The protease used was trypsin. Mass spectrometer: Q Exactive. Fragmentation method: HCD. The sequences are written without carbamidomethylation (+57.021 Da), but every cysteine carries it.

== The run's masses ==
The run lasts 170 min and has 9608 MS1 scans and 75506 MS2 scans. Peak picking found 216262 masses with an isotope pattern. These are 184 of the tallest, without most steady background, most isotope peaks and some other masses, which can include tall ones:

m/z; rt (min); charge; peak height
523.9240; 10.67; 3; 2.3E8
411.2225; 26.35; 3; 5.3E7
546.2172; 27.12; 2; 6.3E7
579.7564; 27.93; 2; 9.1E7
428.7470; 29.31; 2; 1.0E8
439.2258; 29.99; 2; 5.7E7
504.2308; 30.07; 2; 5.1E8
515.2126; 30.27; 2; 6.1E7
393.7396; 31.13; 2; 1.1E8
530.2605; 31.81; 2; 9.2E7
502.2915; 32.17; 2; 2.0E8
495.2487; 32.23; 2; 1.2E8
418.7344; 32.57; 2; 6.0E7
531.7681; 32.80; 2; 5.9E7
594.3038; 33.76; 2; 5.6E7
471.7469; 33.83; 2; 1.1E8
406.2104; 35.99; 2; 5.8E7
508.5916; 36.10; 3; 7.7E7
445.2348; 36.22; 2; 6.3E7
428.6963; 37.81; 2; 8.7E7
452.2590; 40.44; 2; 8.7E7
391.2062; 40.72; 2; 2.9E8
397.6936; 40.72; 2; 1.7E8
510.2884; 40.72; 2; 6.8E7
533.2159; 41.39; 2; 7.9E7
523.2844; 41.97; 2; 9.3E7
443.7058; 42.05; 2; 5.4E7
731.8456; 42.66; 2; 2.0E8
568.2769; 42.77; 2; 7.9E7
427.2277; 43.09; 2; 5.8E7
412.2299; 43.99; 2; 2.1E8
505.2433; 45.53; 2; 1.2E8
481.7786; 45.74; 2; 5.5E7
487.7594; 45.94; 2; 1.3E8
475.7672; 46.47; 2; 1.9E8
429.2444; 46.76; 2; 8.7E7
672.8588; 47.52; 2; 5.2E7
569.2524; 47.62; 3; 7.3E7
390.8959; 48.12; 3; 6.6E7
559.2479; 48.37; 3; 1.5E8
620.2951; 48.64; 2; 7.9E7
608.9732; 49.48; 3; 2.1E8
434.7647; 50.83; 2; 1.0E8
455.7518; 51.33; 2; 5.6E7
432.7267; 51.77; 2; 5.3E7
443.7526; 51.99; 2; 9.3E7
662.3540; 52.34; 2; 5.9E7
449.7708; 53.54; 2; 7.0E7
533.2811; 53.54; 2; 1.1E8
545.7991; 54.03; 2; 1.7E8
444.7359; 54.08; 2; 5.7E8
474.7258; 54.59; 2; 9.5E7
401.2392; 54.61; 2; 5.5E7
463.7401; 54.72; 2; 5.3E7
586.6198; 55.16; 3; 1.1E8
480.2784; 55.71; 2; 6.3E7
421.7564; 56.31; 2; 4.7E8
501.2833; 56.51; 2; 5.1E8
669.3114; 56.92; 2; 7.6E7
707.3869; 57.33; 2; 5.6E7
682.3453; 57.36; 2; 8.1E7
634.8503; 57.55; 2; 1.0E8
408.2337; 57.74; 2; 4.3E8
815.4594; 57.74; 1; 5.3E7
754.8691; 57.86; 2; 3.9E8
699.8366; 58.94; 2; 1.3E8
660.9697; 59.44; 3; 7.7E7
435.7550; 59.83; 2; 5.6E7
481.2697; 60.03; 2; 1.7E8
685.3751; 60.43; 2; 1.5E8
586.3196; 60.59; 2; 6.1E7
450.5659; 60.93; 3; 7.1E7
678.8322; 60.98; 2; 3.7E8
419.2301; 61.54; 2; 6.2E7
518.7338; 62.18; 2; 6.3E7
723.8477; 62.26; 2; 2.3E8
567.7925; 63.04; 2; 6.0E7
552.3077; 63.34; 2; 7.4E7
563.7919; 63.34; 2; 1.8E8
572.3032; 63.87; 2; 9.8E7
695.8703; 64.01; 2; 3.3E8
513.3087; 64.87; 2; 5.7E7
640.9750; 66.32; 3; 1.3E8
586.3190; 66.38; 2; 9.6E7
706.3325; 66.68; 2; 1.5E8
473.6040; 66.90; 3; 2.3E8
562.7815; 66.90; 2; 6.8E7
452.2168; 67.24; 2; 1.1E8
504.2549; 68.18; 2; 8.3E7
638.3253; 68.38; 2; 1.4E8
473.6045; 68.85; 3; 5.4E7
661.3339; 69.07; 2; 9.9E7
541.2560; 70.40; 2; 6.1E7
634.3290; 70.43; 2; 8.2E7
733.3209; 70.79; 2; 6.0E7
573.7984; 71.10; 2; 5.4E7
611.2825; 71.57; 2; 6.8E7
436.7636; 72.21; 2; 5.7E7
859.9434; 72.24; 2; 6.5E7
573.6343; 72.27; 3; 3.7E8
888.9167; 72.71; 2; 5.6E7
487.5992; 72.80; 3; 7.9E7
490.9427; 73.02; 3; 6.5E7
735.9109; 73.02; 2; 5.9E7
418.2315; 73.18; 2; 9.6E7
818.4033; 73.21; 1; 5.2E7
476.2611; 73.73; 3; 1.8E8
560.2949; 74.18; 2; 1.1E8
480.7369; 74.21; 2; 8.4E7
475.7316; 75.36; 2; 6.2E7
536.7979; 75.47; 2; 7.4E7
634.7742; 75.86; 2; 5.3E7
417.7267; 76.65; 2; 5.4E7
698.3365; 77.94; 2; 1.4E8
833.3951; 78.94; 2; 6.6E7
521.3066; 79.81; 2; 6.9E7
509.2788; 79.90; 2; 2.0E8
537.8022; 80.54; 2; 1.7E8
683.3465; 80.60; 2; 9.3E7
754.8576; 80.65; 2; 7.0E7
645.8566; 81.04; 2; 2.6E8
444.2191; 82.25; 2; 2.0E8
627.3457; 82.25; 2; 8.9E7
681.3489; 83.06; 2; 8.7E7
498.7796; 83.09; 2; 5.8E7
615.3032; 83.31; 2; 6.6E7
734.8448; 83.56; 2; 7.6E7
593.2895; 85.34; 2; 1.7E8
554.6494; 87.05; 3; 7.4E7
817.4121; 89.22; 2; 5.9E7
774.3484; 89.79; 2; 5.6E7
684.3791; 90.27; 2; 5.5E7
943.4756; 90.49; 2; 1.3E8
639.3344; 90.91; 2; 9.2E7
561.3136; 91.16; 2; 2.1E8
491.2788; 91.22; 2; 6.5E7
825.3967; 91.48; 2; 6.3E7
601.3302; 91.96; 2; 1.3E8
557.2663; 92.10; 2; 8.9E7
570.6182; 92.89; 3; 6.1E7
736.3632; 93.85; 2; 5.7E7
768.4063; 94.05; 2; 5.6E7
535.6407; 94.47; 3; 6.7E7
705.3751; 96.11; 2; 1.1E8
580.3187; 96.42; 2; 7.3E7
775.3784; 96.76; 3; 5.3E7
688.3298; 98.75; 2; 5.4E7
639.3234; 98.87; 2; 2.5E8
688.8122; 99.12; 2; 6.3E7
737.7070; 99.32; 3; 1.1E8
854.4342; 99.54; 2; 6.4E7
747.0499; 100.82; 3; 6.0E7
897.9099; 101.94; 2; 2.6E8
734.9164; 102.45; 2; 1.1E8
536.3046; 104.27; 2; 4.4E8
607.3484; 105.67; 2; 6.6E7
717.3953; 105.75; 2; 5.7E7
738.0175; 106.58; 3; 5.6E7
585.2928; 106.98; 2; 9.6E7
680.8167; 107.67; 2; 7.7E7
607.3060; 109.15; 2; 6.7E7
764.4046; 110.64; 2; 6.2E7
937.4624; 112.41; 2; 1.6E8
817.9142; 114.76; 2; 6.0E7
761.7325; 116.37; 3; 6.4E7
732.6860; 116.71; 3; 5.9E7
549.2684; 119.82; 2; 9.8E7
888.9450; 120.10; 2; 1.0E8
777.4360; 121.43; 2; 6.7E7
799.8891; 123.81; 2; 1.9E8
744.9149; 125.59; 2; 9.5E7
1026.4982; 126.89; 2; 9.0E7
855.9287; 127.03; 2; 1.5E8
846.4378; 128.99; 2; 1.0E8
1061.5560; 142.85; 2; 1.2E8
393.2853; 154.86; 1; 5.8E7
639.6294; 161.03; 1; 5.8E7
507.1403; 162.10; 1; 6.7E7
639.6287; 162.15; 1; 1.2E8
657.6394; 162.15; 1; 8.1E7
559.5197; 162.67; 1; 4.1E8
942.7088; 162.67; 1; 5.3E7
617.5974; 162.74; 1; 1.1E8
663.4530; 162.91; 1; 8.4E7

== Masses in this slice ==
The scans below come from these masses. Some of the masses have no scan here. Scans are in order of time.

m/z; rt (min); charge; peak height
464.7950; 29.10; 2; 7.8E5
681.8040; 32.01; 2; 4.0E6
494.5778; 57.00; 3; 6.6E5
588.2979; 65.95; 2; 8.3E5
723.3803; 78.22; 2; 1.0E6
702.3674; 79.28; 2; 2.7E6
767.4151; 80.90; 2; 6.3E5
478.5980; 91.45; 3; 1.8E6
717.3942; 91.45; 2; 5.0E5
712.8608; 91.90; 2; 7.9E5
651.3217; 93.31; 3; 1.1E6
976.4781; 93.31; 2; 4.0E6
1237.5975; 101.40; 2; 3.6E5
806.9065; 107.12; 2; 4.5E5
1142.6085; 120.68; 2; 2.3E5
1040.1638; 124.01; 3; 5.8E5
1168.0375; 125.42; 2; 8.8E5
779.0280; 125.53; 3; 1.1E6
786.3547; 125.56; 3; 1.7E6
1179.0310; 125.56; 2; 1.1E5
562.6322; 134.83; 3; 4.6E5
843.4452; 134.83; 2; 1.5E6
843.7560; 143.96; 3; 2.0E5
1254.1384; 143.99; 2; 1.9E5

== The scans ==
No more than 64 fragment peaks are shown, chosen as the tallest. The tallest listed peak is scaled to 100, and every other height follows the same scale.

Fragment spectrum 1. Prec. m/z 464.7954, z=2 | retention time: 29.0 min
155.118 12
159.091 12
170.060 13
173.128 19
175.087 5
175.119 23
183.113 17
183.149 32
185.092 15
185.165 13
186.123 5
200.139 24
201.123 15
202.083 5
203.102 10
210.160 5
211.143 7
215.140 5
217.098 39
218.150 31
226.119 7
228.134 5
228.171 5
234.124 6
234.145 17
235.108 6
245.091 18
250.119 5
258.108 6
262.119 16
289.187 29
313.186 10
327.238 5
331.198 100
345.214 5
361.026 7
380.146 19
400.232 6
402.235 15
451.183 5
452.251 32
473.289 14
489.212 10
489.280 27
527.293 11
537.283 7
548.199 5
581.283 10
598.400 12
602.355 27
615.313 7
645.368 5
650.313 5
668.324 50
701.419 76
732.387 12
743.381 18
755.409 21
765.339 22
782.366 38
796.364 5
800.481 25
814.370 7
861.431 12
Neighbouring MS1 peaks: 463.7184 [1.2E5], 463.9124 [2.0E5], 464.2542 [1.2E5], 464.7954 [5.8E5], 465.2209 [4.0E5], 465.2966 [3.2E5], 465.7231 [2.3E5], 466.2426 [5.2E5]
Fragment matches: y2 +SK 234.15, y3 +P 331.20, y4 +A 402.24, y6 +LS 602.36, y7 +V 701.42, y8 +V 800.48, b2 +KV 228.17, b3 +V 327.24, b6 +LSA 598.40, y3-18 313.19, b2-18 210.16, b2-17 211.14
Candidates, best first: {"KVVLSAPSK": "very high"}

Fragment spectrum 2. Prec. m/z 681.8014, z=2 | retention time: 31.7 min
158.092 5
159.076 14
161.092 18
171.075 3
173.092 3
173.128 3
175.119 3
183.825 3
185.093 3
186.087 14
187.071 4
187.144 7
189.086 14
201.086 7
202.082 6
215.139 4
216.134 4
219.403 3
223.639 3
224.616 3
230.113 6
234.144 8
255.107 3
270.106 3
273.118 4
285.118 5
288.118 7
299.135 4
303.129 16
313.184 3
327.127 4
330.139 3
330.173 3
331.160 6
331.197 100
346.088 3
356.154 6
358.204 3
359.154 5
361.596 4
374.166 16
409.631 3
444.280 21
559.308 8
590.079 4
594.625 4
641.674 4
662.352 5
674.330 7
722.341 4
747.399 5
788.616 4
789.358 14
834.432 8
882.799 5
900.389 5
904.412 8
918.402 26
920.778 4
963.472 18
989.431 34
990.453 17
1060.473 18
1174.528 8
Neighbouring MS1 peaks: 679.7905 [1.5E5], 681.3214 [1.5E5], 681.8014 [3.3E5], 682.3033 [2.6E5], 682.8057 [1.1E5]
Fragment matches: y2 +SK 234.14, y3 +P 331.20, y4 +L 444.28, y5 +D 559.31, y6 +D 674.33, y7 +D 789.36, y8 +E 918.40, y9 +A 989.43, y10 +A 1060.47, y11 +N 1174.53, b2 +TS 189.09, b3 +N 303.13, b4 +A 374.17, y2-18 216.13, y3-18 313.18, y8-18 900.39, b2-18 171.08, b3-18 285.12, b4-18 356.15, a2 161.09, internal NA-28 158.09, internal AE-28 173.09, internal PS 185.09, internal NA 186.09, internal AE 201.09, internal SN 202.08, internal SNA-18 255.11, internal SNA 273.12, internal DDD 346.09
Candidates, best first: {"TSNAAEDDDLPSK": "very high"}

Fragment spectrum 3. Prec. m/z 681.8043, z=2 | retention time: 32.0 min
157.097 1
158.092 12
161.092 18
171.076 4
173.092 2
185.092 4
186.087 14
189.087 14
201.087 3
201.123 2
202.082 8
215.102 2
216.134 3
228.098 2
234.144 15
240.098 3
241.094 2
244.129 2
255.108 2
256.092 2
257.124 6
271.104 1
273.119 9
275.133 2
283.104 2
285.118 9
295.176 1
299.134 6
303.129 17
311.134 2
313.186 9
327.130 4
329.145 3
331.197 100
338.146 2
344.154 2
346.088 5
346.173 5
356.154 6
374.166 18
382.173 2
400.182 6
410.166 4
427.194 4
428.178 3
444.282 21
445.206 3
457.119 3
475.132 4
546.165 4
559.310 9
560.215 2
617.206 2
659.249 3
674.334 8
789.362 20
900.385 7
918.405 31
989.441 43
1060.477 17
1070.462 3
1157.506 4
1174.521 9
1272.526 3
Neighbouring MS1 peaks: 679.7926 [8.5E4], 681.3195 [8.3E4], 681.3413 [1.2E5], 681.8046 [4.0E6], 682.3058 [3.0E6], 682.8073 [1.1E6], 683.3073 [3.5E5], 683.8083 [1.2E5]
Same precursor as scan 2 and at about the same time. Shared peaks include that scan's y4, y5, y6, y7, y8, y9, y10 and y11.
Fragment matches: y2 +SK 234.14, y3 +P 331.20, y4 +L 444.28, y5 +D 559.31, y6 +D 674.33, y7 +D 789.36, y8 +E 918.41, y9 +A 989.44, y10 +A 1060.48, y11 +N 1174.52, b2 +TS 189.09, b3 +N 303.13, b4 +A 374.17, b5 +A 445.21, y2-18 216.13, y3-18 313.19, y8-18 900.39, b2-18 171.08, b3-18 285.12, b4-18 356.15, b5-18 427.19, b5-17 428.18, a2 161.09, a3 275.13, a4 346.17, internal PS-28 157.10, internal NA-28 158.09, internal AE-28 173.09, internal PS 185.09, internal NA 186.09, internal AE 201.09, internal SN 202.08, internal SNA-18 255.11, internal NAA 257.12, internal SNA 273.12, internal SNAA 344.15, internal DDD 346.09, internal EDDD 475.13
Candidates, best first: {"TSNAAEDDDLPSK": "very high"}

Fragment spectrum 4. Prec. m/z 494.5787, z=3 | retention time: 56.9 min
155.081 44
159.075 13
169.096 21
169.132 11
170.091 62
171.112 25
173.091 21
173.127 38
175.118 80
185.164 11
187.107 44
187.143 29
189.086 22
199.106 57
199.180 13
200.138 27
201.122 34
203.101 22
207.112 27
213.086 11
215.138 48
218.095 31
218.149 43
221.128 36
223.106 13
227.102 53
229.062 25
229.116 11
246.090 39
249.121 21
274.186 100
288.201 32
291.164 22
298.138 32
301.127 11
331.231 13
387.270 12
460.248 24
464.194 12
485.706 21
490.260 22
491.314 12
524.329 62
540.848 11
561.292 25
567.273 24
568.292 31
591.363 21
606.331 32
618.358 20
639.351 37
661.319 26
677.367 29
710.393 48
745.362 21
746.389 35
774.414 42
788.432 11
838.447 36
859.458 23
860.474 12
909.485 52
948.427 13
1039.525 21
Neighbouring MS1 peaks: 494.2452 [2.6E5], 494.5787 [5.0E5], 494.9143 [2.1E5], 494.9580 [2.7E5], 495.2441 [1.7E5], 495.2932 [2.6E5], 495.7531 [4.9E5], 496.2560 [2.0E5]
Fragment matches: y1 +R 175.12, y2 +L 288.20, y3 +V 387.27, y4 +H 524.33, y5 +D 639.35, y6 +A 710.39, y7 +Q 838.45, y8 +A 909.49, y10^2+ +PE 568.29, b2 +NM 246.09, b2-17 229.06, a2 218.10, internal PEA 298.14
Candidates, best first: {"NMTPEAQADHVLR": "very high"}

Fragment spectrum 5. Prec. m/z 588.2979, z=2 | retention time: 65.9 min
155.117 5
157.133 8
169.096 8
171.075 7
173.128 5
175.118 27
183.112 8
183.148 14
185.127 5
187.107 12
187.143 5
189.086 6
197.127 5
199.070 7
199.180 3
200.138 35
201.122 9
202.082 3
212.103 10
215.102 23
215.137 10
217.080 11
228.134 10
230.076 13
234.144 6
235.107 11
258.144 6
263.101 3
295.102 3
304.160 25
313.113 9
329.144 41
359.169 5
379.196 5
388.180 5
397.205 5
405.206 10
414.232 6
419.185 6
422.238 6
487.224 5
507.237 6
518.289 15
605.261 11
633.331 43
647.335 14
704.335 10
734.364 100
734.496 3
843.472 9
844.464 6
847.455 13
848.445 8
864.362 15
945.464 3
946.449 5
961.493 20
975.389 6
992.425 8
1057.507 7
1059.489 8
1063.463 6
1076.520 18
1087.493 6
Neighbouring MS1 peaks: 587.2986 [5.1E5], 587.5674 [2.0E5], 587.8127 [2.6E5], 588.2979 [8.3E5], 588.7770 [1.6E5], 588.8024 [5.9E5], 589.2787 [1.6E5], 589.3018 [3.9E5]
Fragment matches: y1 +R 175.12, y2 +E 304.16, y3 +T 405.21, y4 +L 518.29, y5 +E 647.34, y6 +S 734.36, y7 +I 847.46, y8 +N 961.49, y9 +D 1076.52, b2 +VD 215.10, b3 +N 329.14, y3-17 388.18, y6-17^2+ 359.17, y9-17 1059.49, a2 187.11, internal IS-28 173.13, internal IS-18 183.11, internal LT-28 187.14, internal SE-28 189.09, internal LT-18 197.13, internal SE-18 199.07, internal NI-28 200.14, internal IS 201.12, internal DN-28 202.08, internal LT 215.14, internal SE 217.08, internal NI 228.13, internal DN 230.08
Candidates, best first: {"VDNISELTER": "very high"}

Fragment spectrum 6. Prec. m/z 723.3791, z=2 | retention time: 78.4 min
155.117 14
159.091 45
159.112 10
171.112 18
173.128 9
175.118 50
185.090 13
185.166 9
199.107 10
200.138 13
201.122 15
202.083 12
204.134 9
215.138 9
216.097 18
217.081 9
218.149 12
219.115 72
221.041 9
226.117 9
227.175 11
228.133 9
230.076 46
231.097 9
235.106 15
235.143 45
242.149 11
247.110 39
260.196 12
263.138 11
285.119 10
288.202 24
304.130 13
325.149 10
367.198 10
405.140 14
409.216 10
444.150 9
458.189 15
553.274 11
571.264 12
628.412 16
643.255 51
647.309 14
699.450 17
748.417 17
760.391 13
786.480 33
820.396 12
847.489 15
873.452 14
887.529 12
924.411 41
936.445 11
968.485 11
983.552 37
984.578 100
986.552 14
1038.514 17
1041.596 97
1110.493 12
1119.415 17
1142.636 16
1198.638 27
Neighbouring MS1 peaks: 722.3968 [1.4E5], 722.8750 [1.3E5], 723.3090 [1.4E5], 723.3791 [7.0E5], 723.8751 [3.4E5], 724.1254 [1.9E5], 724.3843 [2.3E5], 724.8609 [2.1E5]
Fragment matches: y1 +R 175.12, y2 +L 288.20, y5 +QIV 628.41, y6 +A 699.45, y7 +S 786.48, y8 +T 887.53, y9 +P 984.58, y10 +G 1041.60, y11 +T 1142.64, b4 405.14, b5-18 444.15
Candidates, best first: {"GDMTGPTSAQIVLR": "high"}

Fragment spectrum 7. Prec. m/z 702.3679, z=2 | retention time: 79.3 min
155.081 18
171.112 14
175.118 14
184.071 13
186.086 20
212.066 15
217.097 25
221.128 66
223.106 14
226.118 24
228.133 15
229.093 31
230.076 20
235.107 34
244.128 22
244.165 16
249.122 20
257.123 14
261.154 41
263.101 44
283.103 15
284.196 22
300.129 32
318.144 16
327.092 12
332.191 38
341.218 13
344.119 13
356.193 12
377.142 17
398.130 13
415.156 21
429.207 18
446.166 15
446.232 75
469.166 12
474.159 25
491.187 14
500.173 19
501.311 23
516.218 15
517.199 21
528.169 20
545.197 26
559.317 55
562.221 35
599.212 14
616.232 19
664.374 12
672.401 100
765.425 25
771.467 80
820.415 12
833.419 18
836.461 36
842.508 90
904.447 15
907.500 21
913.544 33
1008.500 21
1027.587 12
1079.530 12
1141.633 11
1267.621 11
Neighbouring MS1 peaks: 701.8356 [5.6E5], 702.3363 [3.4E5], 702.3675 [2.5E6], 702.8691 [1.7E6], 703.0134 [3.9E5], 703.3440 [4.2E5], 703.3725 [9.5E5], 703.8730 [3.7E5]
Fragment matches: y2 +NK 261.15, y3 +A 332.19, y4 +N 446.23, y5 +L 559.32, y6 +L 672.40, y7 +V 771.47, y8 +A 842.51, y9 +A 913.54, y10 +N 1027.59, y11 +N 1141.63, b2 +FD 263.10, b3 +N 377.14, b4 +N 491.19, b5 +A 562.22, y2-17 244.13, y4-17 429.21, b4-17 474.16, b5-17 545.20, b6-17 616.23, a2 235.11, internal AV 171.11, internal NA 186.09, internal LN 228.13, internal NN 229.09, internal DN 230.08, internal NAA 257.12, internal AVL 284.20, internal NNA 300.13, internal LLN 341.22, internal DNN 344.12, internal NAAV 356.19, internal DNNA 415.16
Candidates, best first: {"FDNNAAVLLNANK": "very high"}

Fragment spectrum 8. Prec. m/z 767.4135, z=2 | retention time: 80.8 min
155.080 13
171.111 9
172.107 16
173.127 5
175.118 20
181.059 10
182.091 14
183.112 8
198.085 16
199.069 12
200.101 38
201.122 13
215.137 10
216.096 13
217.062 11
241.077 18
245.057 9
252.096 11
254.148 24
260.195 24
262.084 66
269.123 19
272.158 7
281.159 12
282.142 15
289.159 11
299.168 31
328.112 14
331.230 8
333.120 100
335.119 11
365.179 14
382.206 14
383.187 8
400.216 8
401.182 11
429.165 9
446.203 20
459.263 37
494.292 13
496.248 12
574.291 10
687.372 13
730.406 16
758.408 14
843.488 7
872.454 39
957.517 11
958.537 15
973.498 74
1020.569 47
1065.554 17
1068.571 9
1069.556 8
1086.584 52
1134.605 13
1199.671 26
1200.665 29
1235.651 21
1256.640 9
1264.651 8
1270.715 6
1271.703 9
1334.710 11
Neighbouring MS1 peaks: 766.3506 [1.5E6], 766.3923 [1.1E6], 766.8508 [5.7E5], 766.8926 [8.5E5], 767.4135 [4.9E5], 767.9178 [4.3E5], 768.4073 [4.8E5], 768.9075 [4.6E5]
Fragment matches: y2 +IK 260.20, y3 +A 331.23, y4 +Y 494.29, y9 1020.57, y10 +N 1134.61, y11 +T 1235.65, y12 +V 1334.71, b2 +QA 200.10, b3 +V 299.17, b4 +T 400.22, b2-18 182.09, b3-18 281.16, b3-17 282.14, b4-18 382.21, b4-17 383.19, b5-18 496.25, a2 172.11, p-18^2+ 758.41, internal AVT-18 254.15, internal AVT 272.16
Candidates, best first: {"QAVTNPTNTLYAIK": "very high"}

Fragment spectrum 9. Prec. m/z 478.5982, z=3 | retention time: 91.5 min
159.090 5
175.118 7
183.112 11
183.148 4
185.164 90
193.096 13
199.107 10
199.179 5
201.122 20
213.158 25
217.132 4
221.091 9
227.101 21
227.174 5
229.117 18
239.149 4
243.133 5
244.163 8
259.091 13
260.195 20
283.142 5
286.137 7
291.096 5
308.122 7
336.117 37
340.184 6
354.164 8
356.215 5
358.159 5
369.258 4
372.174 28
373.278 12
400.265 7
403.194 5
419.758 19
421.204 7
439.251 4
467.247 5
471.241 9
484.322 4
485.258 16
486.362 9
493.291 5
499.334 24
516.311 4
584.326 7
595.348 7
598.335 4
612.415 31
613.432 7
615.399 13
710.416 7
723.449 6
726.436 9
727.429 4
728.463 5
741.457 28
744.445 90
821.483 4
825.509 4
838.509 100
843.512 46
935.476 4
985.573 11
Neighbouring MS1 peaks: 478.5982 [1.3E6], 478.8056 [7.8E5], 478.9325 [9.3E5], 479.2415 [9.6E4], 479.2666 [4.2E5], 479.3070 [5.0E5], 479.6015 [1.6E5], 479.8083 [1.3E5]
Fragment matches: y2 +PK 244.16, y3 +R 400.27, y4 +V 499.33, y5 +I 612.42, y6 +E 741.46, y7 +P 838.51, y7^2+ 419.76, y8 +F 985.57, y8^2+ 493.29, b2 +ID 229.12, b3 +G 286.14, y6-18 723.45, y7-17 821.48, a2 201.12, internal DGY 336.12, internal PEI 340.18, internal IVR 369.26, internal PEIV 439.25, internal PEIVR 595.35
Candidates, best first: {"IDGYFPEIVRPK": "very high"}

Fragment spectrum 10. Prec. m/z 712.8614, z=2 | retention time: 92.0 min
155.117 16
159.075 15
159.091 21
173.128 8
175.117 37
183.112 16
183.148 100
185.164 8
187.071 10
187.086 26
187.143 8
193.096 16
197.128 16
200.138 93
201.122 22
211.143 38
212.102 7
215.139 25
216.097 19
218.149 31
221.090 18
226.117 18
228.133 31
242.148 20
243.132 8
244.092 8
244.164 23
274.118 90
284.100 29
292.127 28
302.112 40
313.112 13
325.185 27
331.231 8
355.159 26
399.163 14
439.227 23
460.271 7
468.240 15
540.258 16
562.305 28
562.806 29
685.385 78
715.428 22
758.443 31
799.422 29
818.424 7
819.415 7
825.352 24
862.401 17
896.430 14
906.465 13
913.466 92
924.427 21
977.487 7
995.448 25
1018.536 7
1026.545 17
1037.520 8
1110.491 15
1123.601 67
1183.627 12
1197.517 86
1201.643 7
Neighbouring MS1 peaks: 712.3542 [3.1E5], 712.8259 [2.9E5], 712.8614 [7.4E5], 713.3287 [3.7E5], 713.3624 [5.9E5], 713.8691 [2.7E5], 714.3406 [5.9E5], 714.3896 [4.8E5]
Fragment matches: y2 +AK 218.15, y3 +L 331.23, y4 +E 460.27, y6 +PQ 685.39, y7 +N 799.42, y8 +N 913.47, y9 +I 1026.55, y10 +P 1123.60, y10^2+ 562.31, b2 +DW 302.11, b3 +P 399.16, y2-18 200.14, y2-17 201.12, y8-17 896.43, b2-18 284.10, a2 274.12, internal PIN 325.19, internal PQE 355.16, internal PINN 439.23, internal PQEL 468.24, immonium W 159.09, y10^2+ iso1 562.81
Candidates, best first: {"DWPINNPQELAK": "very high"}

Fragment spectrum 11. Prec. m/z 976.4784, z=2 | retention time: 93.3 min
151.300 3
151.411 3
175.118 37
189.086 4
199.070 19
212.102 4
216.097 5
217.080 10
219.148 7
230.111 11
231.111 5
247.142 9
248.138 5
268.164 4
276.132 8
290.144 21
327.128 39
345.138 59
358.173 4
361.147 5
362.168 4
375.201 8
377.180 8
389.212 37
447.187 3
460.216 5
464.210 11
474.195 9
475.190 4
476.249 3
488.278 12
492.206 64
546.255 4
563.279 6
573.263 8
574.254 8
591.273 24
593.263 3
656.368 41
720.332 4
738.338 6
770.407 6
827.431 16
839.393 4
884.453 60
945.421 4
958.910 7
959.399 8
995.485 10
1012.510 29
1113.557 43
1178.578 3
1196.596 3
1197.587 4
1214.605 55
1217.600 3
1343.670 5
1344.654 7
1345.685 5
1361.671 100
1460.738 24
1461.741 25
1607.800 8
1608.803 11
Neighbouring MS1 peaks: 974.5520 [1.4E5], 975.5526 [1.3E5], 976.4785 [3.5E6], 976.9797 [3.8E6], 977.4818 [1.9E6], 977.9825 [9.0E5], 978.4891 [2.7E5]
Fragment matches: y1 +R 175.12, y2 +D 290.14, y3 +V 389.21, y4 +V 488.28, y6 +PA 656.37, y7 +N 770.41, y8 +G 827.43, y9 +G 884.45, y10 +Q 1012.51, y11 +T 1113.56, y12 +T 1214.61, y13 +F 1361.67, y14 +V 1460.74, y15 +F 1607.80, b2 +DT 217.08, b3 +Q 345.14, b4 +F 492.21, b5 +V 591.27, b6 +F 738.34, b7 +T 839.39, y10-17 995.49, y12-18 1196.60, y12-17 1197.59, y13-18 1343.67, y13-17 1344.65, b2-18 199.07, b3-18 327.13, b4-18 474.20, b5-18 573.26, b6-18 720.33, a2 189.09, a4 464.21, a5 563.28, internal NP 212.10, internal FV-28 219.15, internal TQ 230.11, internal FV 247.14, internal QF-28 248.14, internal PAV 268.16, internal QF 276.13, internal QFV 375.20, internal TQF 377.18, internal TQFV 476.25, y14 iso1 1461.74, y15 iso1 1608.80
Candidates, best first: {"DTQFVFTTQGGNPAVVDR": "very high"}

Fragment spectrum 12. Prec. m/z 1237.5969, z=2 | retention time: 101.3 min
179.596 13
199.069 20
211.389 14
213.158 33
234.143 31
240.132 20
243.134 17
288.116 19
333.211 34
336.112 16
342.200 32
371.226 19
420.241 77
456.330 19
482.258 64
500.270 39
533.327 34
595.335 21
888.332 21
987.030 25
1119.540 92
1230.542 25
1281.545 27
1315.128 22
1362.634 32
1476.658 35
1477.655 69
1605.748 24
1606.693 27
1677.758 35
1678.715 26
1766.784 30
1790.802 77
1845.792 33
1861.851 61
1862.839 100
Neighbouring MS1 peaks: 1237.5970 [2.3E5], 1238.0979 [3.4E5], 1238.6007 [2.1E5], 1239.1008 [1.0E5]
Fragment matches: y2 +SK 234.14, y3 +V 333.21, y4 +S 420.24, y5 +L 533.33, y11 1119.54, y13 +NE 1362.63, y14 +N 1476.66, y15 +E 1605.75, y17 +NA 1790.80, y18 +A 1861.85, b2 +VL 213.16, b3 +E 342.20, b5 +SA 500.27, b5-18 482.26, b6-18 595.34, internal LE 243.13, internal ESA 288.12, y18 iso1 1862.84
Candidates, best first: {"VLESAIANAENNEGADIDDLSVSK": "very high"}

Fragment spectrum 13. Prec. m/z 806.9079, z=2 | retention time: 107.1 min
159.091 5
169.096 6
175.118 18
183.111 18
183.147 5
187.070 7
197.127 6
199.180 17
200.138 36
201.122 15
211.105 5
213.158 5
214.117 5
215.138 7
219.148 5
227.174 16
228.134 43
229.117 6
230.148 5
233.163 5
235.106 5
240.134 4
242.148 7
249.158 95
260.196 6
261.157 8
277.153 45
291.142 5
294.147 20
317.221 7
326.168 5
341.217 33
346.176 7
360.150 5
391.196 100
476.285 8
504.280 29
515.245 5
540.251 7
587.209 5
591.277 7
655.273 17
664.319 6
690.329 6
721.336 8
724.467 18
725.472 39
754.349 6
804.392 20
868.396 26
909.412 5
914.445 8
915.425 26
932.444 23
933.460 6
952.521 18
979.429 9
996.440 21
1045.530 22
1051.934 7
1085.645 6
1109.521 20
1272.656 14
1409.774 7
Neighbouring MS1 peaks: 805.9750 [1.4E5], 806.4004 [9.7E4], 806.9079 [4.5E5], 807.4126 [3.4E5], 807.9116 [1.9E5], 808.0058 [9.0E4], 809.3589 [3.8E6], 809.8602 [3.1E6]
Fragment matches: y2 +M[+15.9949]K 294.15, y4 +M[+15.9949]V 540.25, y5 +D 655.27, y6 +V 754.35, y7 +N 868.40, y8 +Q 996.44, y9 +L 1109.52, b2 +YI 277.15, b3 +N 391.20, b4 +L 504.28, y2-64 230.15, y5-64 591.28, y7-64 804.39, y8-64 932.44, y8-17 979.43, y9-64 1045.53, y11-64 1272.66, a2 249.16, a4 476.29, internal LL-28 199.18, internal IN-28 200.14, internal NV 214.12, internal LL 227.17, internal IN 228.13, internal LQ 242.15, internal INL 341.22
Candidates, best first: {"YINLLQNVDM[+15.9949]VM[+15.9949]K": "very high"}

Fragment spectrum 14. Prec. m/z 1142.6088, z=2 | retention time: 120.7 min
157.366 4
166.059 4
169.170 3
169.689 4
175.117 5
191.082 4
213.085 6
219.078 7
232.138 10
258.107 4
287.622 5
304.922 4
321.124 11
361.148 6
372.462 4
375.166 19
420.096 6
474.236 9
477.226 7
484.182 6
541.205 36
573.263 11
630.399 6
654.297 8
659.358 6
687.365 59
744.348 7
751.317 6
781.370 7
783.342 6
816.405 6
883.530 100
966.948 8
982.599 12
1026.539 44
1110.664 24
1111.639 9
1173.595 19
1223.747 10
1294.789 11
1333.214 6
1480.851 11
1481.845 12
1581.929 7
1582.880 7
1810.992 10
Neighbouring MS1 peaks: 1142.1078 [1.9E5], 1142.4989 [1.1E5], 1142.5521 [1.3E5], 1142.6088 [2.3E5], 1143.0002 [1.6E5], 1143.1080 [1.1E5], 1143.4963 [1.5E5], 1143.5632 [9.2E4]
Fragment matches: y1 +R 175.12, y2 +G 232.14, y6 630.40, y9 +PVG 883.53, y10 +V 982.60, y11 +Q 1110.66, y12 +I 1223.75, y13 +A 1294.79, y15 +GE 1480.85, b3 +NLM[+15.9949] 375.17, b4 +V 474.24, internal GEA 258.11, y15 iso1 1481.85
Candidates, best first: {"NLM[+15.9949]VNNTGEAIQVPVGLATLGR at M+1": "moderate", "NLM[+15.9949]VNN[+0.9840]TGEAIQVPVGLATLGR": "very low", "NLM[+15.9949]VN[+0.9840]NTGEAIQVPVGLATLGR": "very low"}
Either deamidation, or the instrument picked a heavier isotope.

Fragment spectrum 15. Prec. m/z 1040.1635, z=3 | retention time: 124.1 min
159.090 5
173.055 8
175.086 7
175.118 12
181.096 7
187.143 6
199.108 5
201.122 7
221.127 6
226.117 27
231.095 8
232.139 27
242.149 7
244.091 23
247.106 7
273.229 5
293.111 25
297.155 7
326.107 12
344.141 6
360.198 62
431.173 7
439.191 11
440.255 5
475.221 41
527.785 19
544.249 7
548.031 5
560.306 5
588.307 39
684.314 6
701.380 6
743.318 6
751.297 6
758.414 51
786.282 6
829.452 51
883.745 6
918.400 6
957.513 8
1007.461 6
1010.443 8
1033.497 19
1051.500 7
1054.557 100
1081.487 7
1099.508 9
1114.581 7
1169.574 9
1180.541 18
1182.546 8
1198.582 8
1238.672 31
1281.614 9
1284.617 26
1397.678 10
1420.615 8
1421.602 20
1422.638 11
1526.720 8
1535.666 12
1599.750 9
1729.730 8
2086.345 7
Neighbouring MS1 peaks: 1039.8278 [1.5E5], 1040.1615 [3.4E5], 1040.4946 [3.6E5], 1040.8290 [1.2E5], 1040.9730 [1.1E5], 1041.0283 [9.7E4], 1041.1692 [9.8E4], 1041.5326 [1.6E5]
Fragment matches: y1 +R 175.12, y2 +G 232.14, y4 +GA 360.20, y5 +D 475.22, y6 +I 588.31, y8 +GI 758.41, y9 +A 829.45, y10 +Q 957.51, y11 +P 1054.56, y11^2+ 527.79, y12 +D 1169.57, y13 +D 1284.62, y14 +L 1397.68, y15 +E 1526.72, b5 560.31, b9 1099.51, b10 +V 1198.58, b9-18 1081.49, b11-18 1281.61, a2 221.13, internal DG 173.06, internal TP-18 181.10, internal TP 199.11, internal VT 201.12, internal PQ 226.12, internal TE 231.10, internal LQ 242.15, internal DGA 244.09, internal EY 293.11, internal PQA 297.16, internal LDD 344.14
Candidates, best first: {"FTPTLQM[+15.9949]TYVTEYELDDPQAGIIDGAGR at M+1": "very high"}

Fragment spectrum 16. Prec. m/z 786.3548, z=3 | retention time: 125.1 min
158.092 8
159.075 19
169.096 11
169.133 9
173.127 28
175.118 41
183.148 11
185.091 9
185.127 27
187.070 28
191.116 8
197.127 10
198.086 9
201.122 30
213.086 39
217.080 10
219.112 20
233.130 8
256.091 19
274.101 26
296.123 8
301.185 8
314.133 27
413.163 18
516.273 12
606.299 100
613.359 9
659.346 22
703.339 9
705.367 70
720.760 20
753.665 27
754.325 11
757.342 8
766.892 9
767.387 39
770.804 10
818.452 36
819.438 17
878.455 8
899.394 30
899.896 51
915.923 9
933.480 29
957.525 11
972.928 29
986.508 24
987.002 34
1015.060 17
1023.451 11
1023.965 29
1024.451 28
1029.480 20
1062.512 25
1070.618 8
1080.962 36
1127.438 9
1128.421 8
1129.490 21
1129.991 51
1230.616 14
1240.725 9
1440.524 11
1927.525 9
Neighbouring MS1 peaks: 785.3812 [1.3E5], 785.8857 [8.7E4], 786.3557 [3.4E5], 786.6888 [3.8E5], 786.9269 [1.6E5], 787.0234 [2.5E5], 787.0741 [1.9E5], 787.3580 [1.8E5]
Fragment matches: y1 +R 175.12, y5 606.30, y6 +V 705.37, y7 +I 818.45, y8 +D 933.48, y9 +E 1062.51, y11 +PA 1230.62, y16^2+ 899.39, y17^2+ +F 972.93, y18^2+ +T 1023.45, y19^2+ +D 1080.96, y20^2+ +P 1129.49, b2 +VP 197.13, b10 1127.44, y1-17 158.09, a2 169.13, internal PDT-18 296.12, internal PDT 314.13, internal PAED 413.16, y16^2+ iso1 899.90, y20^2+ iso1 1129.99
Candidates, best first: {"VPDTFGNDVCPAEDIVGTLCR, carrying a sodium ion in place of a proton (+21.982 Da) at an undetermined site": "high"}

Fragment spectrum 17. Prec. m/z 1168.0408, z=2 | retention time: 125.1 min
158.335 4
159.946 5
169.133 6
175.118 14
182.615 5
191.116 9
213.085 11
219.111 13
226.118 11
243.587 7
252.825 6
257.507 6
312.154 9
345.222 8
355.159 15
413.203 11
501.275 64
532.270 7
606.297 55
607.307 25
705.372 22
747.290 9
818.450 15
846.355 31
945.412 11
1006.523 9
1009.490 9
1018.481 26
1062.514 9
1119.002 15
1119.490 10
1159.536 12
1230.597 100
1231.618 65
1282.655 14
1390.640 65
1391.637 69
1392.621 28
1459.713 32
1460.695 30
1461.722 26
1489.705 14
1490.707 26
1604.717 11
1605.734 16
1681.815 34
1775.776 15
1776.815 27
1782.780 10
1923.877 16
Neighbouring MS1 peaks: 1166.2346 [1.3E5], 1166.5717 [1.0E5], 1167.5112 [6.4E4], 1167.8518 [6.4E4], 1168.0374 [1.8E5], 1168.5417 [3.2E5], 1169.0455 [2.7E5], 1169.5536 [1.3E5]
Relative to scan 16, this peptide measures about 21.98 Da lighter. Recurring here: that scan's y1, y5, y6, y7, y9 and y11.
Fragment matches: y1 +R 175.12, y5 606.30, y6 +V 705.37, y7 +I 818.45, y9 +ED 1062.51, y11 +PA 1230.60, y12 +C 1390.64, y13 +V 1489.71, y14 +D 1604.72, y16 +GN 1775.78, b3 +VPD 312.15, b4 +T 413.20, b8 846.36, b9 +V 945.41, a2 169.13, p-17^2+ 1159.54, y12 iso1 1391.64, y14 iso1 1605.73
Candidates, best first: {"VPDTFGNDVCPAEDIVGTLCR": "very high"}

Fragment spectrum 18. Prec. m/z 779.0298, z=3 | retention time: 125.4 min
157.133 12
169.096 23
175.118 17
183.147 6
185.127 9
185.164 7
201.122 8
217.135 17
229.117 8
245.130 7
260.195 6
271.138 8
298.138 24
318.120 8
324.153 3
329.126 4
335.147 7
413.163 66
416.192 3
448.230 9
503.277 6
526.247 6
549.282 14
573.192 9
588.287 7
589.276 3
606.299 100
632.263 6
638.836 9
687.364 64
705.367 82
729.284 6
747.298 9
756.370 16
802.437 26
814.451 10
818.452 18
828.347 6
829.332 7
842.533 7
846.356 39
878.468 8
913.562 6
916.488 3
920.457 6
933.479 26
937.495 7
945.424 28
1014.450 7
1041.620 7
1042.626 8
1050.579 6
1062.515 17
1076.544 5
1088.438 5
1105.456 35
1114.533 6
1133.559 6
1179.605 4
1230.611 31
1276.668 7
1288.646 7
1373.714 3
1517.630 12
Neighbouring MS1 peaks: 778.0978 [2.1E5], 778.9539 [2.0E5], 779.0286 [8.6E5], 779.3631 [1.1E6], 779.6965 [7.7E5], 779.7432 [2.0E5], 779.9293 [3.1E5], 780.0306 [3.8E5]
The same neutral mass as scan 17, in a different charge state and at about the same time. The peaks in common include that scan's b8, b9, y1, y5, y6, y7, y9 and y11.
Fragment matches: y1 +R 175.12, y2 +C 335.15, y3 +L 448.23, y4 +T 549.28, y5 +G 606.30, y6 +V 705.37, y7 +I 818.45, y8 +D 933.48, y9 +E 1062.52, y10 +A 1133.56, y11 +P 1230.61, b8 846.36, b9 +V 945.42, b10 +C 1105.46, b14 1517.63, y2-17 318.12, y5-18 588.29, y5-17 589.28, y6-18 687.36, b8-18 828.35, b8-17 829.33, b10-17 1088.44, internal PA 169.10, internal DI-28 201.12, internal DI 229.12, internal PAE 298.14, internal CPA 329.13, internal PAED 413.16, internal PAEDI 526.25, internal PDTFGN 632.26
Candidates, best first: {"VPDTFGNDVCPAEDIVGTLCR": "very high"}

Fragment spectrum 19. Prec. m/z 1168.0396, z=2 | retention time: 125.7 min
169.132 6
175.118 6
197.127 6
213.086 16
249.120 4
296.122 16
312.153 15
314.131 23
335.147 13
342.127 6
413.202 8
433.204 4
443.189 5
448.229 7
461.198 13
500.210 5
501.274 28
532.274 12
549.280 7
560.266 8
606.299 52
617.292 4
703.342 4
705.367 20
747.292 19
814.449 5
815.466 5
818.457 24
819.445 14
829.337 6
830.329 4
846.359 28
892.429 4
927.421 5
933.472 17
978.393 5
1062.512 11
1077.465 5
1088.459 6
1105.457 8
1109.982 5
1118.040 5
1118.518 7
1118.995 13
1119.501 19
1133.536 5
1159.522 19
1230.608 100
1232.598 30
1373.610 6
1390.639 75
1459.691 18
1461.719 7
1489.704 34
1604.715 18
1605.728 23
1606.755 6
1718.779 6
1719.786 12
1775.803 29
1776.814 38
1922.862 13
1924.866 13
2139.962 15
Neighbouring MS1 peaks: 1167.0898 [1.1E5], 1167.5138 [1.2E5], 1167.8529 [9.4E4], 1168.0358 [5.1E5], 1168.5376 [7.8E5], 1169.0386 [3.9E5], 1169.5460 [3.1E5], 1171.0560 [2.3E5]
Same precursor as scan 17. The peaks in common include that scan's y6, y7, y9, y11, y12, y13, y14 and y16.
Fragment matches: y1 +R 175.12, y2 +C 335.15, y3 +L 448.23, y4 +T 549.28, y5 +G 606.30, y6 +V 705.37, y7 +I 818.46, y8 +D 933.47, y9 +E 1062.51, y10 +A 1133.54, y11 +P 1230.61, y12 +C 1390.64, y13 +V 1489.70, y14 +D 1604.72, y15 +N 1718.78, y16 +G 1775.80, y17 +F 1922.86, b2 +VP 197.13, b3 +D 312.15, b4 +T 413.20, b5 +F 560.27, b6 +G 617.29, b8 +ND 846.36, b10 +VC 1105.46, y12-17 1373.61, y20-17^2+ 1109.98, b8-17 829.34, b9-18 927.42, a2 169.13, a5 532.27, a10 1077.47, p-17^2+ 1159.52, internal PD 213.09, internal TF 249.12, internal PDT-18 296.12, internal PDT 314.13, internal PDTF 461.20, y14 iso1 1605.73, y15 iso1 1719.79, y16 iso1 1776.81
Candidates, best first: {"VPDTFGNDVCPAEDIVGTLCR": "very high"}

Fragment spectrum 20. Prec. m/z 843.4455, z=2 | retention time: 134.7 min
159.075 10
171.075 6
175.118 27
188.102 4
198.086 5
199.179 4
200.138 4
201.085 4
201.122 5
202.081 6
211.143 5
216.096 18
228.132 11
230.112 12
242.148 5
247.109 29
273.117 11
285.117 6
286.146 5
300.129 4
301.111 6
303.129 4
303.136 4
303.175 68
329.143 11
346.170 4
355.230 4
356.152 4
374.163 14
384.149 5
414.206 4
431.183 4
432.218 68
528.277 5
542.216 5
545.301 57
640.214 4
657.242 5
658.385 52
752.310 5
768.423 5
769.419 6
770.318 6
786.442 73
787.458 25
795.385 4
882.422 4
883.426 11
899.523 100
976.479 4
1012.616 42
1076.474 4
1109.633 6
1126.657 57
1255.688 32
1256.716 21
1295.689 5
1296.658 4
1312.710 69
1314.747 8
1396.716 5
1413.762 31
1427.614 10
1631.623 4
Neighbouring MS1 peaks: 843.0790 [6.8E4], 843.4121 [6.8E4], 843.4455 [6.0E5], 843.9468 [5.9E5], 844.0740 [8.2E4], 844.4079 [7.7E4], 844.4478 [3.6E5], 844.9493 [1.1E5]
Fragment matches: y1 +R 175.12, y2 +Q 303.18, y3 +E 432.22, y4 +L 545.30, y5 +L 658.39, y6 +Q 786.44, y7 +L 899.52, y8 +L 1012.62, y9 +N 1126.66, y10 +E 1255.69, y11 +G 1312.71, y12 +T 1413.76, b2 +AS 159.08, b3 +N 273.12, b4 +T 374.16, b5 +G 431.18, y2-17 286.15, y3-18 414.21, y4-17 528.28, y6-18 768.42, y6-17 769.42, y9-17 1109.63, y11-17 1295.69, y12-17 1396.72, b4-18 356.15, b6-18 542.22, b7-17 657.24, b8-17 770.32, b9-18 882.42, a4 346.17, internal NT-28 188.10, internal NT-18 198.09, internal NL-28 200.14, internal SN 202.08, internal NT 216.10, internal NL 228.13, internal LQ 242.15, internal SNT-18 285.12, internal GEN 301.11, internal SNT 303.13, internal LLQ 355.23
Candidates, best first: {"ASNTGENLLQLLEQR": "very high"}

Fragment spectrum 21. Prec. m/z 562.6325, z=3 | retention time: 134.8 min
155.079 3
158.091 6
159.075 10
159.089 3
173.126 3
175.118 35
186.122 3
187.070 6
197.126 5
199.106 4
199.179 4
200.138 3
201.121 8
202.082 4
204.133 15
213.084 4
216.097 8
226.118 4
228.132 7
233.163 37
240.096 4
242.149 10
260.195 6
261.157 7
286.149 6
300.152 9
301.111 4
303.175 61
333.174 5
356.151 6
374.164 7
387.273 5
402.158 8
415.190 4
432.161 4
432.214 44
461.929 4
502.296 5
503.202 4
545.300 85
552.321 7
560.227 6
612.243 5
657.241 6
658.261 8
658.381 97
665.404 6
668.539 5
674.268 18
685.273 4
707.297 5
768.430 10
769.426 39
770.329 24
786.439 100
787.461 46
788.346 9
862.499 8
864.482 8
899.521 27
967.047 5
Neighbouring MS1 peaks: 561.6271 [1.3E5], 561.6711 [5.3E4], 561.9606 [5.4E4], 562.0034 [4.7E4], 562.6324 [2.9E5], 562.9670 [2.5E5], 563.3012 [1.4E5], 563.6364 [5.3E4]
The same neutral mass as scan 20, at another charge and at about the same time. The peaks in common include that scan's b4, y1, y2, y3, y4, y5, y6 and y7.
Fragment matches: y1 +R 175.12, y2 +Q 303.18, y3 +E 432.21, y4 +L 545.30, y5 +L 658.38, y6 +Q 786.44, y7 +L 899.52, b2 +AS 159.08, b4 +NT 374.16, b6 +GE 560.23, b7 +N 674.27, y1-17 158.09, y2-17 286.15, y3-17 415.19, y6-18 768.43, b4-18 356.15, b7-17 657.24, b8-17 770.33, internal GE 187.07, internal NL-28 200.14, internal SN 202.08, internal NT 216.10, internal NL 228.13, internal LQ 242.15, internal GEN 301.11, internal NTGE 402.16
Candidates, best first: {"ASNTGENLLQLLEQR": "very high"}

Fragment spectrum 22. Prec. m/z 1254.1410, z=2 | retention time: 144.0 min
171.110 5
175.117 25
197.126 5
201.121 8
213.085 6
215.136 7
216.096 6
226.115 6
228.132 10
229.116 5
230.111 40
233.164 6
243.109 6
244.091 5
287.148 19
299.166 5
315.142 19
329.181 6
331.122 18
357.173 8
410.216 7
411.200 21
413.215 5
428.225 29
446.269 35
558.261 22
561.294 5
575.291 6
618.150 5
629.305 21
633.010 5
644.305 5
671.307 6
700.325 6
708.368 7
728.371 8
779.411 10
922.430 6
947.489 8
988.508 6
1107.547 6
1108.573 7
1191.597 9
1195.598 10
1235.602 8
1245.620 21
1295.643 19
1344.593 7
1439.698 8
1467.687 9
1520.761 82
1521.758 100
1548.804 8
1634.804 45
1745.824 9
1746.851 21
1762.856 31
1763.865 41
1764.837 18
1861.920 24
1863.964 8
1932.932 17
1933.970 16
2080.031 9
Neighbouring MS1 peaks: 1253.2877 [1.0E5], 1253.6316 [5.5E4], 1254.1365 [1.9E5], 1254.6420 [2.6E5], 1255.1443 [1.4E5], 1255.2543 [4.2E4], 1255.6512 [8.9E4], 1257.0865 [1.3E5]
Fragment matches: y1 +R 175.12, y4 +SAI 446.27, y5 +D 561.29, y6 +F 708.37, y12 1295.64, y14 +PQ 1520.76, y15 +N 1634.80, y16 +Q 1762.86, y17 +V 1861.92, y19 +FA 2080.03, b2 +QW 315.14, b3 +L 428.23, b4 +F 575.29, y16-17 1745.82, b3-18 410.22, b3-17 411.20, b4-17 558.26, b5-17 629.31, b6-17 728.37, a2 287.15, p-17^2+ 1245.62, internal AV 171.11, internal SL 201.12, internal SQ 216.10, internal PQ 226.12, internal VQ 228.13, internal QT 230.11, internal QN 243.11, internal AVQ 299.17, internal LSQ 329.18, y14 iso1 1521.76, y16 iso1 1763.87
Candidates, best first: {"QWLFAVQNPQTSLSQAFDSAIR": "very high"}

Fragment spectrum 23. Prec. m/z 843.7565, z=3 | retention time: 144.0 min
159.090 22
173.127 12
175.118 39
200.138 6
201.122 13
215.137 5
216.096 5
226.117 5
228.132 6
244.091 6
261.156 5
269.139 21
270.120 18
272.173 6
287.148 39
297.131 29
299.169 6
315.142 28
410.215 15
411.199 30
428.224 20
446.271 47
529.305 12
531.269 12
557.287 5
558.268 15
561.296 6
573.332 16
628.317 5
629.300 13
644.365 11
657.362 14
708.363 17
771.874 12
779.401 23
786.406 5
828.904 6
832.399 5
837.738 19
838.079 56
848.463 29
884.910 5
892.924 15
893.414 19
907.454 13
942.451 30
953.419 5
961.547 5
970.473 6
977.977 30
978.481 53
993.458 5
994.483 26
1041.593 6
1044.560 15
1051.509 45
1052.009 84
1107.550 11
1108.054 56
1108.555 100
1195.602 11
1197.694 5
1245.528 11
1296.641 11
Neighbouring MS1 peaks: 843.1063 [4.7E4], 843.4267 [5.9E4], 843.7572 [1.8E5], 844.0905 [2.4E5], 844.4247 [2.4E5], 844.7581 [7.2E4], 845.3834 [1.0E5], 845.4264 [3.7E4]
Fragment matches: none
Candidates, best first: unassigned

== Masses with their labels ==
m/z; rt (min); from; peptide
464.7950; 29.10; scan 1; KVVLSAPSK
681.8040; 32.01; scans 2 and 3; TSNAAEDDDLPSK
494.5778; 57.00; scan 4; NMTPEAQADHVLR
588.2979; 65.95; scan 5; VDNISELTER
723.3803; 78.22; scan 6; GDMTGPTSAQIVLR
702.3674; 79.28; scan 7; FDNNAAVLLNANK
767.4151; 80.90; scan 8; QAVTNPTNTLYAIK
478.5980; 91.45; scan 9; IDGYFPEIVRPK
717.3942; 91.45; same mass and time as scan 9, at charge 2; IDGYFPEIVRPK
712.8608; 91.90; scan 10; DWPINNPQELAK
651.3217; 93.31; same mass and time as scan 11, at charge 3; DTQFVFTTQGGNPAVVDR
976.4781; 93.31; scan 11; DTQFVFTTQGGNPAVVDR
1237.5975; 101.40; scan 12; VLESAIANAENNEGADIDDLSVSK
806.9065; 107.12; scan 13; YINLLQNVDM[+15.9949]VM[+15.9949]K
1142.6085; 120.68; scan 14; NLM[+15.9949]VNNTGEAIQVPVGLATLGR at M+1 (uncertain)
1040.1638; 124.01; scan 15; FTPTLQM[+15.9949]TYVTEYELDDPQAGIIDGAGR at M+1
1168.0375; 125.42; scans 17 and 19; VPDTFGNDVCPAEDIVGTLCR
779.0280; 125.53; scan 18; VPDTFGNDVCPAEDIVGTLCR
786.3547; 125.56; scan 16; VPDTFGNDVCPAEDIVGTLCR with a sodium ion in place of a proton (+21.982 Da); the site is not settled
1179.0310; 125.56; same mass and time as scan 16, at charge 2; VPDTFGNDVCPAEDIVGTLCR with a sodium ion in place of a proton (+21.982 Da) (unlocalised)
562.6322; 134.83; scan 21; ASNTGENLLQLLEQR
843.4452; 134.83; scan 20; ASNTGENLLQLLEQR
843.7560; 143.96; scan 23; not assigned
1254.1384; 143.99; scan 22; QWLFAVQNPQTSLSQAFDSAIR